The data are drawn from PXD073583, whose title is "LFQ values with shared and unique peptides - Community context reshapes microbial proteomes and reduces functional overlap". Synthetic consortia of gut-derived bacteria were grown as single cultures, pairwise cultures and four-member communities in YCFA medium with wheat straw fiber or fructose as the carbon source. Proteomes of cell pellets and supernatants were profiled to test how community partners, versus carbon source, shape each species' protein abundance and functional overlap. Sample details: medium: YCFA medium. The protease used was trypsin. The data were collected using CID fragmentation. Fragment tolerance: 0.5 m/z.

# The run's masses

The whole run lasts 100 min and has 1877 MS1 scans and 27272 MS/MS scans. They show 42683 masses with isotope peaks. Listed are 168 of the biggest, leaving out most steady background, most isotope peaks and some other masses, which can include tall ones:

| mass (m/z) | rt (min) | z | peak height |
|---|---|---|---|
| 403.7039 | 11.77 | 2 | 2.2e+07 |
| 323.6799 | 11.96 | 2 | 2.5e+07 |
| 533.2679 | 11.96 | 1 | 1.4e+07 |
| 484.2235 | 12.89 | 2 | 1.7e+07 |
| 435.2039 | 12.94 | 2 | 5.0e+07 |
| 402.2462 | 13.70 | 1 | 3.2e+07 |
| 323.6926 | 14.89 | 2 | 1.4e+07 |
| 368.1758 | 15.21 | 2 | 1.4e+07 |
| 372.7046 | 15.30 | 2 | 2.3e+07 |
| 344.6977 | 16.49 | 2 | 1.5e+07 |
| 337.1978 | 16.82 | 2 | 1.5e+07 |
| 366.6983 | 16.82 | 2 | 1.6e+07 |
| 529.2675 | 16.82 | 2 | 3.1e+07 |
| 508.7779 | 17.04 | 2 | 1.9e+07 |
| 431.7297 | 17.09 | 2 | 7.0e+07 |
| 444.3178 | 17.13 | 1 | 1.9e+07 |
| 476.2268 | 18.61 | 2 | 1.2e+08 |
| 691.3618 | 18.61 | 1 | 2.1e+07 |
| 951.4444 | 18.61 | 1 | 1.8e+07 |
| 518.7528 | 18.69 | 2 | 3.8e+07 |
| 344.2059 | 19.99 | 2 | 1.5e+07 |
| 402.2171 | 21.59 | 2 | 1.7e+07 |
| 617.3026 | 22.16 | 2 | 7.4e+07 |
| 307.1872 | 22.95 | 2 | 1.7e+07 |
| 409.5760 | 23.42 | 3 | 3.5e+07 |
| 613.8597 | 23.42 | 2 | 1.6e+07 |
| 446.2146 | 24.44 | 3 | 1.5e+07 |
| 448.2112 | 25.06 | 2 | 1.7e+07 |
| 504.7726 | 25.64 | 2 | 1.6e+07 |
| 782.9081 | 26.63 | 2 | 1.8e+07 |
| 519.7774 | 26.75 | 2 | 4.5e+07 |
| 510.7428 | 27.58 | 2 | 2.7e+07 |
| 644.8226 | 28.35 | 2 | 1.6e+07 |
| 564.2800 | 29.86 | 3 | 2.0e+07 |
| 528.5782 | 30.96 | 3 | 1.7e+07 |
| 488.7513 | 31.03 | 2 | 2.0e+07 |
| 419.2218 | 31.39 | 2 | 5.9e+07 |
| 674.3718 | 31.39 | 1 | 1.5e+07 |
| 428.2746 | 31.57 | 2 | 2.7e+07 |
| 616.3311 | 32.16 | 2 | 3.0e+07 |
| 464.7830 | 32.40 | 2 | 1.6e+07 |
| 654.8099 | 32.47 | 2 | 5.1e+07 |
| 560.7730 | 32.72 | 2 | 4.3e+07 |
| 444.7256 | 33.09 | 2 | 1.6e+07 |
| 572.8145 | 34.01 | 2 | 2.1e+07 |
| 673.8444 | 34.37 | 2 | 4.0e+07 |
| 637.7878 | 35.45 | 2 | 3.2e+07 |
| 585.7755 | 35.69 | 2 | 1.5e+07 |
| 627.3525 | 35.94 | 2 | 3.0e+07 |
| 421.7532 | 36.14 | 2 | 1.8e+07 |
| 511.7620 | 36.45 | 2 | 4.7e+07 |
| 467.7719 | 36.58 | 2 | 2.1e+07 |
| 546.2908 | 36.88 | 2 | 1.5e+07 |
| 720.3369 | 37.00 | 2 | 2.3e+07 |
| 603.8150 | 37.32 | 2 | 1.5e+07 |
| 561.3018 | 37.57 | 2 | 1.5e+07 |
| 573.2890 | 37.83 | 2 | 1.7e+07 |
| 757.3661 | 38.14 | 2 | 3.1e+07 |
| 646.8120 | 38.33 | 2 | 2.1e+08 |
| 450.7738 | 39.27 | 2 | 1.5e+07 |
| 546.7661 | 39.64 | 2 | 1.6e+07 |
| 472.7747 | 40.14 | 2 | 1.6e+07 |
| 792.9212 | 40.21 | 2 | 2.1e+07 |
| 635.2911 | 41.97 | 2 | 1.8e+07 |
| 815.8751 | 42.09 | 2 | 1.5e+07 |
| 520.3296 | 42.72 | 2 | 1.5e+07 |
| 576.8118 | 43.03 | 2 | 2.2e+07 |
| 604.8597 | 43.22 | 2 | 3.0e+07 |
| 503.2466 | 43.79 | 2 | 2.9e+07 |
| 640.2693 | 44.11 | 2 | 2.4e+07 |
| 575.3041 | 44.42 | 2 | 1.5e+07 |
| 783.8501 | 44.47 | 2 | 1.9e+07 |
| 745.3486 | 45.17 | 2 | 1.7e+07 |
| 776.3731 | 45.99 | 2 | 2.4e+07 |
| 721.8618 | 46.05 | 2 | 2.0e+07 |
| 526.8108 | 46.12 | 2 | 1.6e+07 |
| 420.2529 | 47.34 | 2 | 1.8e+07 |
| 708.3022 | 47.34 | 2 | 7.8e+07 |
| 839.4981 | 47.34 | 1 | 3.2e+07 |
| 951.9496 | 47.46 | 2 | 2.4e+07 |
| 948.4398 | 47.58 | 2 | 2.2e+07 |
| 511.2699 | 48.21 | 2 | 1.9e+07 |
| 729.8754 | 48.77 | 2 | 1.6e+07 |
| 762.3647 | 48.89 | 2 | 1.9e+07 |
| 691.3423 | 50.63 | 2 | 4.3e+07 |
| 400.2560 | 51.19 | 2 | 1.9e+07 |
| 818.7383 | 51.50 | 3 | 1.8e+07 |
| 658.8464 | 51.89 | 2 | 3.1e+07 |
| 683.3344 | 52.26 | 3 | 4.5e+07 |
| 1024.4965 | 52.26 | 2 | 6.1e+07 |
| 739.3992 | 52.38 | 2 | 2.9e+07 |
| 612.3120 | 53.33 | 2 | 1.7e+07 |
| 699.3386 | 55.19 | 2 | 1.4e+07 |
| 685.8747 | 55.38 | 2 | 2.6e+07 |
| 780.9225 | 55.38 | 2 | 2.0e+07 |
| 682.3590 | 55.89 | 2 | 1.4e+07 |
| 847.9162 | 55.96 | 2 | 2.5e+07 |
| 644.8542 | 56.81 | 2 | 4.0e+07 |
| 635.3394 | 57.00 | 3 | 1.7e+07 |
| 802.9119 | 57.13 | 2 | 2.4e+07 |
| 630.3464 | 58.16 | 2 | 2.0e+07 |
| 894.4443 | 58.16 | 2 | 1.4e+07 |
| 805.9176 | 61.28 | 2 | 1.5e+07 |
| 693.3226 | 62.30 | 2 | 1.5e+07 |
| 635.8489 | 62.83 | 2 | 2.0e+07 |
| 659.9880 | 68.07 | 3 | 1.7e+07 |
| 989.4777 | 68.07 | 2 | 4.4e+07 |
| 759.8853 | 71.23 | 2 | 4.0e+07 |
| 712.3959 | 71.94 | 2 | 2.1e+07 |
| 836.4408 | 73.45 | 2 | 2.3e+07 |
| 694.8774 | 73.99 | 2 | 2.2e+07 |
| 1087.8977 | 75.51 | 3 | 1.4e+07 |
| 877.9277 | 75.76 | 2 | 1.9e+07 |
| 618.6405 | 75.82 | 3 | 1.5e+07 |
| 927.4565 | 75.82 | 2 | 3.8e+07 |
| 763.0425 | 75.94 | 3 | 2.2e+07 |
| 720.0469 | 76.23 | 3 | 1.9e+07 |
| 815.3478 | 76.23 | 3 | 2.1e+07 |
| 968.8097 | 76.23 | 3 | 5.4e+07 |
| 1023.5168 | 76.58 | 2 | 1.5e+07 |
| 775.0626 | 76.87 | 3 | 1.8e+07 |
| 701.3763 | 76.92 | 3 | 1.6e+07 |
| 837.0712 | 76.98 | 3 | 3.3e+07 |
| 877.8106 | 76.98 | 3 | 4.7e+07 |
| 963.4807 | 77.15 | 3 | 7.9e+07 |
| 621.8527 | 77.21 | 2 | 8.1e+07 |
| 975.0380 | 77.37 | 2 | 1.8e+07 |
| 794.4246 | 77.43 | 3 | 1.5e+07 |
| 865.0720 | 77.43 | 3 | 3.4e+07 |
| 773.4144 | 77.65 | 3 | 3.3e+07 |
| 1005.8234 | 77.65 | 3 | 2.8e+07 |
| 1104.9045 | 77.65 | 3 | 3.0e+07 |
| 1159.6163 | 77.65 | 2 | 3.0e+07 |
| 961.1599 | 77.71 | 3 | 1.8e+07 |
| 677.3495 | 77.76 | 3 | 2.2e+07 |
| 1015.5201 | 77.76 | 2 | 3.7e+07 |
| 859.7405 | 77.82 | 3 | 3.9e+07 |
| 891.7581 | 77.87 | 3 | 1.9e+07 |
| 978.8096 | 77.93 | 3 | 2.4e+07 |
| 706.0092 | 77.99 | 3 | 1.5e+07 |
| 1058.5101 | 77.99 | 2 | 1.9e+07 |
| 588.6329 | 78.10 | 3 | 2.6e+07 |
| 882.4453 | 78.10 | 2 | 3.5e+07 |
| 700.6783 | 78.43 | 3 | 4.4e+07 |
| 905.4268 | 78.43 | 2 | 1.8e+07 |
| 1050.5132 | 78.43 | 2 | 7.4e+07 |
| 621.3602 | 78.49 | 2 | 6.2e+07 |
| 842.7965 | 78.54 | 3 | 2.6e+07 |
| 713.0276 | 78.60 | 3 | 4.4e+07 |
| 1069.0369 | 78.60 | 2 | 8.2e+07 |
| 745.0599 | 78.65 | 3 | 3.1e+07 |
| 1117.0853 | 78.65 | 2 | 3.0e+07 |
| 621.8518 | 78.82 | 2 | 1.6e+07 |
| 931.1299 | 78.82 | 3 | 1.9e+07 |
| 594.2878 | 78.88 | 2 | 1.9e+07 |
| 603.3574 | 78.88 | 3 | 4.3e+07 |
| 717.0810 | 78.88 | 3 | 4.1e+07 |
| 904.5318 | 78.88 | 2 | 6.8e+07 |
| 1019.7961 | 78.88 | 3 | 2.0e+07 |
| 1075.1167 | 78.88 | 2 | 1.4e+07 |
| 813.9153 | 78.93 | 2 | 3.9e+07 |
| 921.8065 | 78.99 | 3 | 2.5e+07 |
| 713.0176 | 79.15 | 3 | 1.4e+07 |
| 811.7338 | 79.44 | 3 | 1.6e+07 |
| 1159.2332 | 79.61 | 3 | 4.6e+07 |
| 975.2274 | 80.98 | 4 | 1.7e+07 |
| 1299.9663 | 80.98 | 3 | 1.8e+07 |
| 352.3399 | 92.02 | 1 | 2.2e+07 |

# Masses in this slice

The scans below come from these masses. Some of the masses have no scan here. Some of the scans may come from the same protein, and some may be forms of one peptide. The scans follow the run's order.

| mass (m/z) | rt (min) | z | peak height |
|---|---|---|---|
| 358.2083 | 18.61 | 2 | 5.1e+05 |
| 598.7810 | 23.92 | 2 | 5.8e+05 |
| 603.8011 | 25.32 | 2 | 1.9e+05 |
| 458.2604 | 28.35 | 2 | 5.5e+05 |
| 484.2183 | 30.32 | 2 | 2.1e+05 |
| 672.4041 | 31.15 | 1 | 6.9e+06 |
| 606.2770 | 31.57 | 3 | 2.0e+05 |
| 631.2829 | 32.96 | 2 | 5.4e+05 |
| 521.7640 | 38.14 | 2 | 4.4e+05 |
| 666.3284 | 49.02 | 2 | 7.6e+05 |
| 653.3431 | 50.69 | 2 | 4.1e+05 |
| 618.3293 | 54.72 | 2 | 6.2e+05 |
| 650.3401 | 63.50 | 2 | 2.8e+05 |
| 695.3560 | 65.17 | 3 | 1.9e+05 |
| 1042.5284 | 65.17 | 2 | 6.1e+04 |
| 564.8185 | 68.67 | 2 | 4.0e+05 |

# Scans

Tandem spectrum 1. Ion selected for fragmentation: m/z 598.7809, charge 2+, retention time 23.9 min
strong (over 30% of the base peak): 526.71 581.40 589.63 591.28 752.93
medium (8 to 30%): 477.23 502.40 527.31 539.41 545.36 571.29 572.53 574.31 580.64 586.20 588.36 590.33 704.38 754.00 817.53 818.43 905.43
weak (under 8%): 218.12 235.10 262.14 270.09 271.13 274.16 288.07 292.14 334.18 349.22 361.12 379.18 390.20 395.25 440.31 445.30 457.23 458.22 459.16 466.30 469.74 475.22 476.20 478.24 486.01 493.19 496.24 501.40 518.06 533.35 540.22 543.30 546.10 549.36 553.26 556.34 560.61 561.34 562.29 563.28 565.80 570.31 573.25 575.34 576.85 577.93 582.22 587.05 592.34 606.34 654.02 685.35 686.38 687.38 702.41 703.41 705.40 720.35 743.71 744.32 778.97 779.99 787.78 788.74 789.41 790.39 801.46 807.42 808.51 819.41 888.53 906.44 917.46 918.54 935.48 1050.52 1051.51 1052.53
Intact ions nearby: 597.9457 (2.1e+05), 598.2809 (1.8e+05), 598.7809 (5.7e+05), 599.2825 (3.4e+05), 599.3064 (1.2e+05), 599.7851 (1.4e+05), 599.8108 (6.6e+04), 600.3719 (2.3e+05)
Identified fragments: y2 +DK (262.14), y3 +Q (390.20), y4 +S (477.23), y5 +N (591.28), y6 +I (704.38), y7 +N (818.43), y8 +S (905.43), y9 +F (1052.53), y9(2+) (526.71), y10(2+) +S (570.31), b4 (379.18), b5 +N (493.19), b6 +I (606.34), b7 +N (720.35), b8 +S (807.42), b9 +Q (935.48), b10 +D (1050.52), y5-H2O (573.25), y5-NH3 (574.31), y6-H2O (686.38), b3-H2O (274.16), b5-H2O (475.22), b5-NH3 (476.20), b6-H2O (588.36), b7-H2O (702.41), b8-H2O (789.41), parent-H2O(2+) (589.63), y4 M+1 (478.24), y5-NH3 M+1 (575.34), y5 M+1 (592.34), y6 M+1 (705.40), b8 M+1 (808.51), y7 M+1 (819.41), y8 M+1 (906.44), b10 M+1 (1051.51)
Peptide matches: {"GSFSNINSQDK": "confident"}

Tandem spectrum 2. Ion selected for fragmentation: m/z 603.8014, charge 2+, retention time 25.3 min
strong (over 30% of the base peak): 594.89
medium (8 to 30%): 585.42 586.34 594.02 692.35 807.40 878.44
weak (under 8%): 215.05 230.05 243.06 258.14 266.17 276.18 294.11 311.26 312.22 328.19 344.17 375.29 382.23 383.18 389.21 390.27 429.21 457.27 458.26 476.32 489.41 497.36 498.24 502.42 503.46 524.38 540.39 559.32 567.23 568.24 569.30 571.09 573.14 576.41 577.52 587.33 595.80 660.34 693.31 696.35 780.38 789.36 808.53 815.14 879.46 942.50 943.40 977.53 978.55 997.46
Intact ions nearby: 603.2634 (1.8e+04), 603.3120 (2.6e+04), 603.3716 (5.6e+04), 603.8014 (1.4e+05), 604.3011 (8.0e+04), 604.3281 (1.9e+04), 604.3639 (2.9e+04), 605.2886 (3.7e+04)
Identified fragments: y3 +SIR (375.29), y4 +T (476.32), y6 +SE (692.35), y7 +D (807.40), y8 +A (878.44), y9 +V (977.53), y9(2+) (489.41), b3-NH3 (312.22), b4-NH3 (383.18), b5-NH3 (498.24), b6-NH3 (585.42), parent-H2O(2+) (594.89), y6 M+1 (693.31), y7 M+1 (808.53), y8 M+1 (879.46), y9 M+1 (978.55)
Peptide matches: {"QTVADSETSIR": "fairly confident"}

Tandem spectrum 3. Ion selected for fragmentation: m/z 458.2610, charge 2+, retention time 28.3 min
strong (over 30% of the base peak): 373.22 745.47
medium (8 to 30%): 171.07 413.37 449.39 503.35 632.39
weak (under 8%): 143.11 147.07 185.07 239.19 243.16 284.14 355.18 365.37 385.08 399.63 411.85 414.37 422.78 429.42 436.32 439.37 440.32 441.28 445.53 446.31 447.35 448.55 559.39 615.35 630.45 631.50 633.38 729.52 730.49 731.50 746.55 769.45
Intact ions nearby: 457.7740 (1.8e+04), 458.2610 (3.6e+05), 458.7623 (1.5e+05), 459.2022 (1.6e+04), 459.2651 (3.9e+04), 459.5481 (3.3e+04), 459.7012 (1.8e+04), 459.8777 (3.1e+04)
Identified fragments: y4 (446.31), y5 +G (503.35), y6 +E (632.39), y7 +I (745.47), y7(2+) (373.22), y8(2+) +V (422.78), b2 +AV (171.07), b3 +I (284.14), b4 +E (413.37), b8 (769.45), a2 (143.11), parent-H2O(2+) (449.39), b4 M+1 (414.37), y6 M+1 (633.38), y7 M+1 (746.55)
Peptide matches: {"AVIEGGLEK": "confident"}

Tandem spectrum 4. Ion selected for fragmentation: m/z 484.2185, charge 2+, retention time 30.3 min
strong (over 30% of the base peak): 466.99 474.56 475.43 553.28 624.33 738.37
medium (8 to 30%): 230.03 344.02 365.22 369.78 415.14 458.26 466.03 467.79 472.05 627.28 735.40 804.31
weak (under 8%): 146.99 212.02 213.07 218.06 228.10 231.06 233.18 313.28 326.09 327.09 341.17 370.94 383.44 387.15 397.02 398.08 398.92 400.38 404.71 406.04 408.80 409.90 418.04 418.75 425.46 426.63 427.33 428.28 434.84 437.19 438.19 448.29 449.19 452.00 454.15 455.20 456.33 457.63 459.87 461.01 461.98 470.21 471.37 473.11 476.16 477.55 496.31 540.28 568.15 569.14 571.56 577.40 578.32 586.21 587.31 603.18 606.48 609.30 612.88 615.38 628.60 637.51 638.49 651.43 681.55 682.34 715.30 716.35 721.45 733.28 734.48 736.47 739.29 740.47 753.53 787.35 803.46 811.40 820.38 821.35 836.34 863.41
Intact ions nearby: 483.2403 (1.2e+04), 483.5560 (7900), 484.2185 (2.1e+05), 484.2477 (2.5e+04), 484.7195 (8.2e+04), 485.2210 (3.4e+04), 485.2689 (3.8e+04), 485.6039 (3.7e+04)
Identified fragments: y2 +AK (218.06), y3 +F (365.22), y4 +M (496.31), y5 +G (553.28), y6 +A (624.33), y7 +N (738.37), y7(2+) (369.78), b2 +DN (230.03), b3 +N (344.02), b4 +A (415.14), b5 +G (472.05), b6 +M (603.18), b8 +FA (821.35), b2-H2O (212.02), b2-NH3 (213.07), b3-H2O (326.09), b4-NH3 (398.08), b5-H2O (454.15), b6-NH3 (586.21), b7-NH3 (733.28), b8-NH3 (804.31), parent-H2O(2+) (475.43), b5 M+1 (473.11), b6-NH3 M+1 (587.31), y7 M+1 (739.29)
Peptide matches: {"DNNAGMFAK": "confident"}

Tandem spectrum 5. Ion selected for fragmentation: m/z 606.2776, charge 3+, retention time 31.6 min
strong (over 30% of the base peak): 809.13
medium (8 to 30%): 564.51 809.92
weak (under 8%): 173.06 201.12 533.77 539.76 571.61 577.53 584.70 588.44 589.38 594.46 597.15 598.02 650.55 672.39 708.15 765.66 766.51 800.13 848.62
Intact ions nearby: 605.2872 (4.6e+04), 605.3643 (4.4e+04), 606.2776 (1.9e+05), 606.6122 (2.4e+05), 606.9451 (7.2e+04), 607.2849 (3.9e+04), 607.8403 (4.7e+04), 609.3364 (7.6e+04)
Identified fragments: y10(2+) (564.51), y12(2+) +GD (650.55), y13(2+) +D (708.15), y14(2+) +D (765.66), y15(2+) +S (809.13), y15(3+) (539.76), b2 +SL (201.12), b7-H2O (672.39)
Peptide matches: {"SLSDDGDIHASDTVQEK": "fairly confident"}

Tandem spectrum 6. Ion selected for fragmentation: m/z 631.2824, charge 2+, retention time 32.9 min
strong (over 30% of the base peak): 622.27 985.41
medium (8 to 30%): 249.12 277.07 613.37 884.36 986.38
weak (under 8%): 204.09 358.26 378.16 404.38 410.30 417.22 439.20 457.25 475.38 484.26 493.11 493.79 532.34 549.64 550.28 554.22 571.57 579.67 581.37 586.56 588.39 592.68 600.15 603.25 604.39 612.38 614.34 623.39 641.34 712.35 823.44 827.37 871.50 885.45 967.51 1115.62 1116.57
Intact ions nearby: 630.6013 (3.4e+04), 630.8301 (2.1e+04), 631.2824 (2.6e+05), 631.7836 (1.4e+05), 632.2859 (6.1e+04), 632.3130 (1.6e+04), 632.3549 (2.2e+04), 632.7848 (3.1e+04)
Identified fragments: y3 +YEK (439.20), y4 +D (554.22), y5 +S (641.34), y6 +A (712.35), y7 +D (827.37), y8 +G (884.36), y9 +T (985.41), y9(2+) (493.11), b2 +YI (277.07), b3 +T (378.16), b5 +GD (550.28), b10 (1115.62), y9-H2O (967.51), y9-H2O(2+) (484.26), b6-H2O (603.25), a2 (249.12), parent-H2O(2+) (622.27), y8 M+1 (885.45), b10 M+1 (1116.57)
Peptide matches: {"YITGDASDYEK": "confident"}

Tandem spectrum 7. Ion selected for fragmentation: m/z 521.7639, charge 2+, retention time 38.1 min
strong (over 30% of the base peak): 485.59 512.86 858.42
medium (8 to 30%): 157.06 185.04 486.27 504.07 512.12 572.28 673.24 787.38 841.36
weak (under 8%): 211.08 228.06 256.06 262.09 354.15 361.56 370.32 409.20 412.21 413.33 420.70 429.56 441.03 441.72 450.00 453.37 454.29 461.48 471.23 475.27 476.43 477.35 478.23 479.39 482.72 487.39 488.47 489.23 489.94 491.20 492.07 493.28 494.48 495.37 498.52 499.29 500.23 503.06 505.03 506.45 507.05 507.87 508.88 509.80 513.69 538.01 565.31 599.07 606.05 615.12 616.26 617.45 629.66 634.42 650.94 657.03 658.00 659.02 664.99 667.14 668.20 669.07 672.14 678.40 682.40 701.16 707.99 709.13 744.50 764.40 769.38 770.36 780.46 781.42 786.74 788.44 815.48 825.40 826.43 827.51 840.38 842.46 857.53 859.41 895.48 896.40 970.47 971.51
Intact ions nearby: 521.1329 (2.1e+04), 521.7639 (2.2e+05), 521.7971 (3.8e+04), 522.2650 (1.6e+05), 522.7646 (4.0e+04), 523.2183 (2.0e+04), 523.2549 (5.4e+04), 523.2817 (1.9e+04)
Identified fragments: y2 +DK (262.09), y3 +F (409.20), y4 +Y (572.28), y5 +T (673.24), y6 +N (787.38), y7 +A (858.42), y8(2+) +L (486.27), b2 +AL (185.04), b3 +A (256.06), b4 +N (370.32), b5 +T (471.23), b6 +Y (634.42), b8 +FD (896.40), y6-H2O (769.38), y7-H2O (840.38), y7-NH3 (841.36), b5-NH3 (454.29), b6-H2O (616.26), b7-NH3 (764.40), a2 (157.06), parent-H2O(2+) (512.86), y6 M+1 (788.44), y7-NH3 M+1 (842.46), y7 M+1 (859.41)
Peptide matches: {"ALANTYFDK": "confident"}

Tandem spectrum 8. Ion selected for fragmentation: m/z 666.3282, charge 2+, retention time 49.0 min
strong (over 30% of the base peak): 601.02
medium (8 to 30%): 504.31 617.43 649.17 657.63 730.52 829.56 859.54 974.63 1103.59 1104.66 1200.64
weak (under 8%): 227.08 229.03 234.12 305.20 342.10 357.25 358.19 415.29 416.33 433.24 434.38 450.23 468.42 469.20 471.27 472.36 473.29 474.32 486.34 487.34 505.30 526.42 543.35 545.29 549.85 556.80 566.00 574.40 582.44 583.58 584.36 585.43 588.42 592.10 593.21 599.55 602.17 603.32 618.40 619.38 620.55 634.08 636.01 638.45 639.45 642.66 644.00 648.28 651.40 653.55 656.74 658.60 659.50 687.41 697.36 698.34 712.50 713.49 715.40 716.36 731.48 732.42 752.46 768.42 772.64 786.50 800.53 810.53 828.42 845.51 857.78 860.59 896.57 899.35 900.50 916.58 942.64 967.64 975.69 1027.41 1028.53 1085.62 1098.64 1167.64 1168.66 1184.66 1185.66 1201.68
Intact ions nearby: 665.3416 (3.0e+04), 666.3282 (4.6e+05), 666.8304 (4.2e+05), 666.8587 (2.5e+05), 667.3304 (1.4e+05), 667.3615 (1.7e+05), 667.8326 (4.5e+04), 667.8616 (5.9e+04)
Identified fragments: y2 +SK (234.12), y3 +A (305.20), y4 +Q (433.24), y5 +A (504.31), y6 +L (617.43), y7 +L (730.52), y8 +E (859.54), y9 +D (974.63), y10 +E (1103.59), y11 +P (1200.64), y11(2+) (601.02), b3 +MPE (358.19), b4 +D (473.29), b6 +EL (715.40), b7 +L (828.42), b8 +A (899.35), b9 +Q (1027.41), b10 +A (1098.64), y4-NH3 (416.33), y5-H2O (486.34), y5-NH3 (487.34), y10-H2O (1085.62), b5-H2O (584.36), b6-H2O (697.36), b7-H2O (810.53), parent-H2O(2+) (657.63), y4 M+1 (434.38), b4 M+1 (474.32), y5 M+1 (505.30), b5-H2O M+1 (585.43), y6 M+1 (618.40), b6-H2O M+1 (698.34), b6 M+1 (716.36), y7 M+1 (731.48), y8 M+1 (860.59), b8 M+1 (900.50), y9 M+1 (975.69), b9 M+1 (1028.53), y10 M+1 (1104.66), y11 M+1 (1201.68)
Peptide matches: {"MPEDELLAQASK": "confident"}

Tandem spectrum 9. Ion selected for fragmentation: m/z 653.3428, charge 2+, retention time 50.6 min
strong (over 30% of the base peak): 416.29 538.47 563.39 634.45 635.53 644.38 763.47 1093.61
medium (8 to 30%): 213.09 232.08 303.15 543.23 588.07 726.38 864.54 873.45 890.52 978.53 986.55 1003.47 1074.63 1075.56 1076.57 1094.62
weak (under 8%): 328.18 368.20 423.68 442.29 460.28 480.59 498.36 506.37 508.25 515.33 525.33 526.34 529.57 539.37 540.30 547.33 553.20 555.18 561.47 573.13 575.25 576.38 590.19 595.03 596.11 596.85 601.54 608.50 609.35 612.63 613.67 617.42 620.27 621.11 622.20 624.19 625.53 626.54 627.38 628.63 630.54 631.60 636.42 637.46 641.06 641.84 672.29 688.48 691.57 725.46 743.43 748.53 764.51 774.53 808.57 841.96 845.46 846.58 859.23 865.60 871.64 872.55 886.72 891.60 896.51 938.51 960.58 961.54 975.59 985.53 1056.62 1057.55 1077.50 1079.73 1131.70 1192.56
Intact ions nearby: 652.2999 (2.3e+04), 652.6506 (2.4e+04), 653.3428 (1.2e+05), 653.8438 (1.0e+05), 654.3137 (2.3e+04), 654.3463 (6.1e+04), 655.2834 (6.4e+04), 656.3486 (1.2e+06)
Identified fragments: y2 +GR (232.08), y3 +A (303.15), y4 +L (416.29), y5 +F (563.39), y6 +A (634.45), y7 +E (763.47), y8 +T (864.54), y9 +N (978.53), y10 +D (1093.61), y11 +V (1192.56), b2 +LV (213.09), b3 +D (328.18), b4 +N (442.29), b5 +T (543.23), b6 +E (672.29), b7 +A (743.43), b8 +F (890.52), b9 +L (1003.47), b10 +A (1074.63), b11 +G (1131.70), y6-NH3 (617.42), y9-H2O (960.58), y9-NH3 (961.54), y10-H2O (1075.56), y10-NH3 (1076.57), y10-H2O(2+) (538.47), y11-H2O(2+) (588.07), b5-H2O (525.33), b7-H2O (725.46), b7-NH3 (726.38), b8-NH3 (873.45), b9-H2O (985.53), b9-NH3 (986.55), b10-H2O (1056.62), b10-NH3 (1057.55), a5 (515.33), parent-H2O(2+) (644.38), y7 M+1 (764.51), y8 M+1 (865.60), b8 M+1 (891.60), y10-NH3 M+1 (1077.50), y10 M+1 (1094.62)
Peptide matches: {"LVDNTEAFLAGR": "confident"}

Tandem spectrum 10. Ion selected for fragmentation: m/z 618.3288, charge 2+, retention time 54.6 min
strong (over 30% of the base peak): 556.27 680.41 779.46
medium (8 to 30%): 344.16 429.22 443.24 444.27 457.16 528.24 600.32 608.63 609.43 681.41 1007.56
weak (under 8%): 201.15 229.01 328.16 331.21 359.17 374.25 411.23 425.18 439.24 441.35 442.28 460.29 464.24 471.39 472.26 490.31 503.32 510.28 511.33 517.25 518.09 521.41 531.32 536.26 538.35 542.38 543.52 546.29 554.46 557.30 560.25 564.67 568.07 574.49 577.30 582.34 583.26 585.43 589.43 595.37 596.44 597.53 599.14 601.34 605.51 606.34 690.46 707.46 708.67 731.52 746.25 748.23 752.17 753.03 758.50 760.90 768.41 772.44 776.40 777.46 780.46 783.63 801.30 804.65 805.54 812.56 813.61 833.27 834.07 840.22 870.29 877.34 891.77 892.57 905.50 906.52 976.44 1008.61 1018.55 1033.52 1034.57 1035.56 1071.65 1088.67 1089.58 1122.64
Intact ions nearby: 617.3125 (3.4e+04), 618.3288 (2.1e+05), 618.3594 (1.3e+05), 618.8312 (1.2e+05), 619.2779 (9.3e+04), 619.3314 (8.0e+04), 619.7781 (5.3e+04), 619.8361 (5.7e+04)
Identified fragments: y3 +IAK (331.21), y4 +E (460.29), y6 +GY (680.41), y7 +V (779.46), y8 +L (892.57), y9 +D (1007.56), y10 +D (1122.64), b3 +LDD (344.16), b4 +L (457.16), b5 +V (556.27), b7 +GY (776.40), b8 +E (905.50), b9 +I (1018.55), b10 +A (1089.58), y4-NH3 (443.24), b4-H2O (439.24), b5-H2O (538.35), b6-H2O (595.37), a4 (429.22), a5 (528.24), parent-H2O(2+) (609.43), b5 M+1 (557.30), y6 M+1 (681.41), b7 M+1 (777.46), y7 M+1 (780.46), y9 M+1 (1008.61)
Peptide matches: {"LDDLVGYEIAK": "confident"}

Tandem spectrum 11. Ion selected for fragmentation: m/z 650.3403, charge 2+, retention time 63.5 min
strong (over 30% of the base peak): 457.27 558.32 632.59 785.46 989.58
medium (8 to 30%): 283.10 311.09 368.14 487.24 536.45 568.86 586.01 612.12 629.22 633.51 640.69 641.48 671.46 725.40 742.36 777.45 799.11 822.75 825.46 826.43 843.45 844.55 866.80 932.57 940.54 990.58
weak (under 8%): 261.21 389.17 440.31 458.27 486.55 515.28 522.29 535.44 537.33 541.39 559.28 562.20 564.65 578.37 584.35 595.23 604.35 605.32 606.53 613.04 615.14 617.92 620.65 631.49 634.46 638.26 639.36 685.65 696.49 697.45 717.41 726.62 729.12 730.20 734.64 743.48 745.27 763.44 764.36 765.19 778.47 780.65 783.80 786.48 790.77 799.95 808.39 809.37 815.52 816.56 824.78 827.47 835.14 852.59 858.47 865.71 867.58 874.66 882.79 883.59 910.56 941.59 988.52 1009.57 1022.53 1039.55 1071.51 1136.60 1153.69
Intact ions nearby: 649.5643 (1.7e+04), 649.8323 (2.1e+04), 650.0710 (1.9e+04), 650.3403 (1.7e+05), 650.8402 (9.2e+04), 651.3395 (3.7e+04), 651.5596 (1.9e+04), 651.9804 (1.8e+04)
Identified fragments: y2 +NK (261.21), y4 +PV (457.27), y5 +T (558.32), y6 +L (671.46), y7 +N (785.46), y8 +F (932.57), y9 +G (989.58), y10(2+) +F (568.86), b2 +YF (311.09), b3 +G (368.14), b4 +F (515.28), b5 +N (629.22), b6 +L (742.36), b7 +T (843.45), b8 +P (940.54), b9 +V (1039.55), b10 +N (1153.69), b6-NH3 (725.40), b7-H2O (825.46), b7-NH3 (826.43), b9-NH3 (1022.53), a2 (283.10), a4 (487.24), parent-H2O(2+) (641.48), y4 M+1 (458.27), y5 M+1 (559.28), b6 M+1 (743.48), y7 M+1 (786.48), b7-NH3 M+1 (827.47), b7 M+1 (844.55), b8 M+1 (941.59), y9 M+1 (990.58)
Peptide matches: {"YFGFNLTPVNK": "confident"}

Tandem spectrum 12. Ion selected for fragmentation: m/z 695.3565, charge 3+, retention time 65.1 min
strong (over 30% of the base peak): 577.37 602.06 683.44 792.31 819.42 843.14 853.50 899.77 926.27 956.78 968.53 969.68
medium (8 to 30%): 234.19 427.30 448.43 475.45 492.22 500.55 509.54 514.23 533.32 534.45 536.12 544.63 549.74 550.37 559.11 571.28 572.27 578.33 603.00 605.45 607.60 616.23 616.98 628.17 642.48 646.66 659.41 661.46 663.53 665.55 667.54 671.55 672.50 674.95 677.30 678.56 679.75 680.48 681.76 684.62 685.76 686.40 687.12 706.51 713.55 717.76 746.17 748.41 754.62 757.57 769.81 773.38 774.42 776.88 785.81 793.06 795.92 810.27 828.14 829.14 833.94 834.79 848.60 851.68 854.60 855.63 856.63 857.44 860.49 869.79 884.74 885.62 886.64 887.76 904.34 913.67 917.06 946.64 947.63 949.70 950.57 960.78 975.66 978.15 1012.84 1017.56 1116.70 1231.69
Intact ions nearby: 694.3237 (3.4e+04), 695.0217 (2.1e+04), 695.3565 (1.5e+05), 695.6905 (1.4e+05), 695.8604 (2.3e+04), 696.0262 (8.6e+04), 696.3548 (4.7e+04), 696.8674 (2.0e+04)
Identified fragments: y2 +SK (234.19), y4 +TL (448.43), y5 +E (577.37), y7 +YL (853.50), y8 +D (968.53), y14(2+) (843.14), y15(2+) +I (899.77), y16(2+) +N (956.78), b5 (514.23), b6 +K (642.48), b9 +PDY (1017.56), b9(2+) (509.54), b10 +V (1116.70), b10(2+) (559.11), b11 +D (1231.69), b13(2+) +YL (754.62), b16(2+) +ETL (926.27), y5 M+1 (578.33), y7 M+1 (854.60)
Peptide matches: {"ATNINKPDYVDYLETLSK": "confident"}

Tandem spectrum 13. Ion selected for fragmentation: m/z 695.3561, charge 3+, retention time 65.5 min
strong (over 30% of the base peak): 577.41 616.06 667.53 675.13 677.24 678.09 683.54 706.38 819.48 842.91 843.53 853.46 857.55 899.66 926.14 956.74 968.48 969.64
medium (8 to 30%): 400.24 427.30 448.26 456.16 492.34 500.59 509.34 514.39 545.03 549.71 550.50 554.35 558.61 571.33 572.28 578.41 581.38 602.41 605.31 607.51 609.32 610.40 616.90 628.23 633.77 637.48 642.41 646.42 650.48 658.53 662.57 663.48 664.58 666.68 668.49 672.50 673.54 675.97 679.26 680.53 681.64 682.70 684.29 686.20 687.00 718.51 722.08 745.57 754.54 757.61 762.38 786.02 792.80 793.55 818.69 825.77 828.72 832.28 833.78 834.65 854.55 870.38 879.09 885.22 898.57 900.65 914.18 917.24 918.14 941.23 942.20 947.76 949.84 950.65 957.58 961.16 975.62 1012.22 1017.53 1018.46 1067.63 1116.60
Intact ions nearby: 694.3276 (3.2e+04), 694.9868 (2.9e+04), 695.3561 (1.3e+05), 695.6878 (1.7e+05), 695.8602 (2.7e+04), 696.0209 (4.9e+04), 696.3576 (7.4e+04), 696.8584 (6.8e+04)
Same precursor as scan 12 and at about the same time. The peaks in common include scan 12's b16(2+), y4, y5, y7, y8, y14(2+), y15(2+) and y16(2+).
Identified fragments: y4 (448.26), y5 +E (577.41), y7 +YL (853.46), y8 +D (968.48), y9 +V (1067.63), y10(2+) +Y (616.06), y12(2+) +PD (722.08), y13(2+) +K (786.02), y14(2+) +N (842.91), y15(2+) +I (899.66), y16(2+) +N (956.74), b4 (400.24), b5 +N (514.39), b6 +K (642.41), b9 +PDY (1017.53), b9(2+) (509.34), b10 +V (1116.60), b13(2+) +DYL (754.54), b16(2+) +ETL (926.14), y5 M+1 (578.41), b9 M+1 (1018.46)
Peptide matches: {"ATNINKPDYVDYLETLSK": "confident"}

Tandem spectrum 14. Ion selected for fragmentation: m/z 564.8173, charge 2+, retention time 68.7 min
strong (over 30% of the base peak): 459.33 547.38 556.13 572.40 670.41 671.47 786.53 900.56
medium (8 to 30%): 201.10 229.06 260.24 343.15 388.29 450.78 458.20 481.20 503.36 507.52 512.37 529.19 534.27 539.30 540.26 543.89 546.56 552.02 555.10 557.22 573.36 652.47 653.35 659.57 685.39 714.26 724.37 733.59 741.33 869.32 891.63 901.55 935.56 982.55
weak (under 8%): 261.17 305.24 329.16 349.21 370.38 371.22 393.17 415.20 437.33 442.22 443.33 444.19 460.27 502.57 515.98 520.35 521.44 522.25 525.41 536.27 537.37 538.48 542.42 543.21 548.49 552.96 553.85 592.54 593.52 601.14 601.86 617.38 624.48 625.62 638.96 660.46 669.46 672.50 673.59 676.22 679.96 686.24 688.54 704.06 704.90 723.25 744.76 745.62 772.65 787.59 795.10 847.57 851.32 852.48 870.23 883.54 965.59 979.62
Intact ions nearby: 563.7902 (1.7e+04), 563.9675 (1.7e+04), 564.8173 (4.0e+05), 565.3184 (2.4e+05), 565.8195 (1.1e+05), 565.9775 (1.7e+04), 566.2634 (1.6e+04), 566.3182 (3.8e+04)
Identified fragments: y2 +IK (260.24), y3 +Q (388.29), y4 +A (459.33), y5 +I (572.40), y6 +V (671.47), y7 +D (786.53), y8 +N (900.56), y8(2+) (450.78), y9(2+) +L (507.52), b2 +DL (229.06), b3 +N (343.15), b4 +D (458.20), b6 +VI (670.41), b7 +A (741.33), b8 +Q (869.32), b9 +I (982.55), y3-NH3 (371.22), y8-NH3 (883.54), b5-H2O (539.30), b5-NH3 (540.26), b6-NH3 (653.35), b7-NH3 (724.37), b8-NH3 (852.48), b9-NH3 (965.59), a2 (201.10), parent-H2O(2+) (556.13), y4 M+1 (460.27), y5 M+1 (573.36), y6 M+1 (672.50), y7 M+1 (787.59), b8 M+1 (870.23), y8 M+1 (901.55)
Peptide matches: {"DLNDVIAQIK": "confident"}

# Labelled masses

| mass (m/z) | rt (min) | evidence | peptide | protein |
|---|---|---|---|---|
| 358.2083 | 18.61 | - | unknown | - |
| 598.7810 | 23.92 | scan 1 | GSFSNINSQDK | AAA+ ATPase domain-containing protein (A0A1M5W822) |
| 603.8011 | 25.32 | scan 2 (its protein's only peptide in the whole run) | QTVADSETSIR | Xylulokinase (A0A1M6CLZ7) (rests on one peptide) |
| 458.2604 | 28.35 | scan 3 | AVIEGGLEK | AAA+ ATPase domain-containing protein (A0A1M5W822) |
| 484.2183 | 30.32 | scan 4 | DNNAGMFAK | uxaC |
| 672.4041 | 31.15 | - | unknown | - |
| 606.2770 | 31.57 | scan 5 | SLSDDGDIHASDTVQEK | AAA+ ATPase domain-containing protein (A0A1M5W822) |
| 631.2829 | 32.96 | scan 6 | YITGDASDYEK | uxaC |
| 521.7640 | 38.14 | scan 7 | ALANTYFDK | AAA+ ATPase domain-containing protein (A0A1M5W822) |
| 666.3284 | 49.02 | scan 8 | MPEDELLAQASK | AAA+ ATPase domain-containing protein (A0A1M5W822) |
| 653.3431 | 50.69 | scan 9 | LVDNTEAFLAGR | AAA+ ATPase domain-containing protein (A0A1M5W822) |
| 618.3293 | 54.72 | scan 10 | LDDLVGYEIAK | AAA+ ATPase domain-containing protein (A0A1M5W822) |
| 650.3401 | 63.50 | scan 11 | YFGFNLTPVNK | uxaC |
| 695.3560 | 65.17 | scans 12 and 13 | ATNINKPDYVDYLETLSK | uxaC |
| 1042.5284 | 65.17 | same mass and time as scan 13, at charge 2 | ATNINKPDYVDYLETLSK | uxaC |
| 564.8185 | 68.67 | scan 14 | DLNDVIAQIK | AAA+ ATPase domain-containing protein (A0A1M5W822) |

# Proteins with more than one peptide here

- Scans 1, 3, 5, 7, 8, 9, 10 and 14: 8 peptides of AAA+ ATPase domain-containing protein (SAMN02745229_00942, A0A1M5W822, Butyrivibrio fibrisolvens). These scans cover residues 30-40, 215-225, 228-239, 260-268, 282-291, 318-326, 352-368 and 404-415 of its 440 residues.
- Scans 4, 6, 11, 12 and 13: 4 peptides of Uronate isomerase (uxaC, A0A1M5Z743, Butyrivibrio fibrisolvens). These scans cover residues 74-84, 186-203, 300-308 and 461-471 of its 471 residues.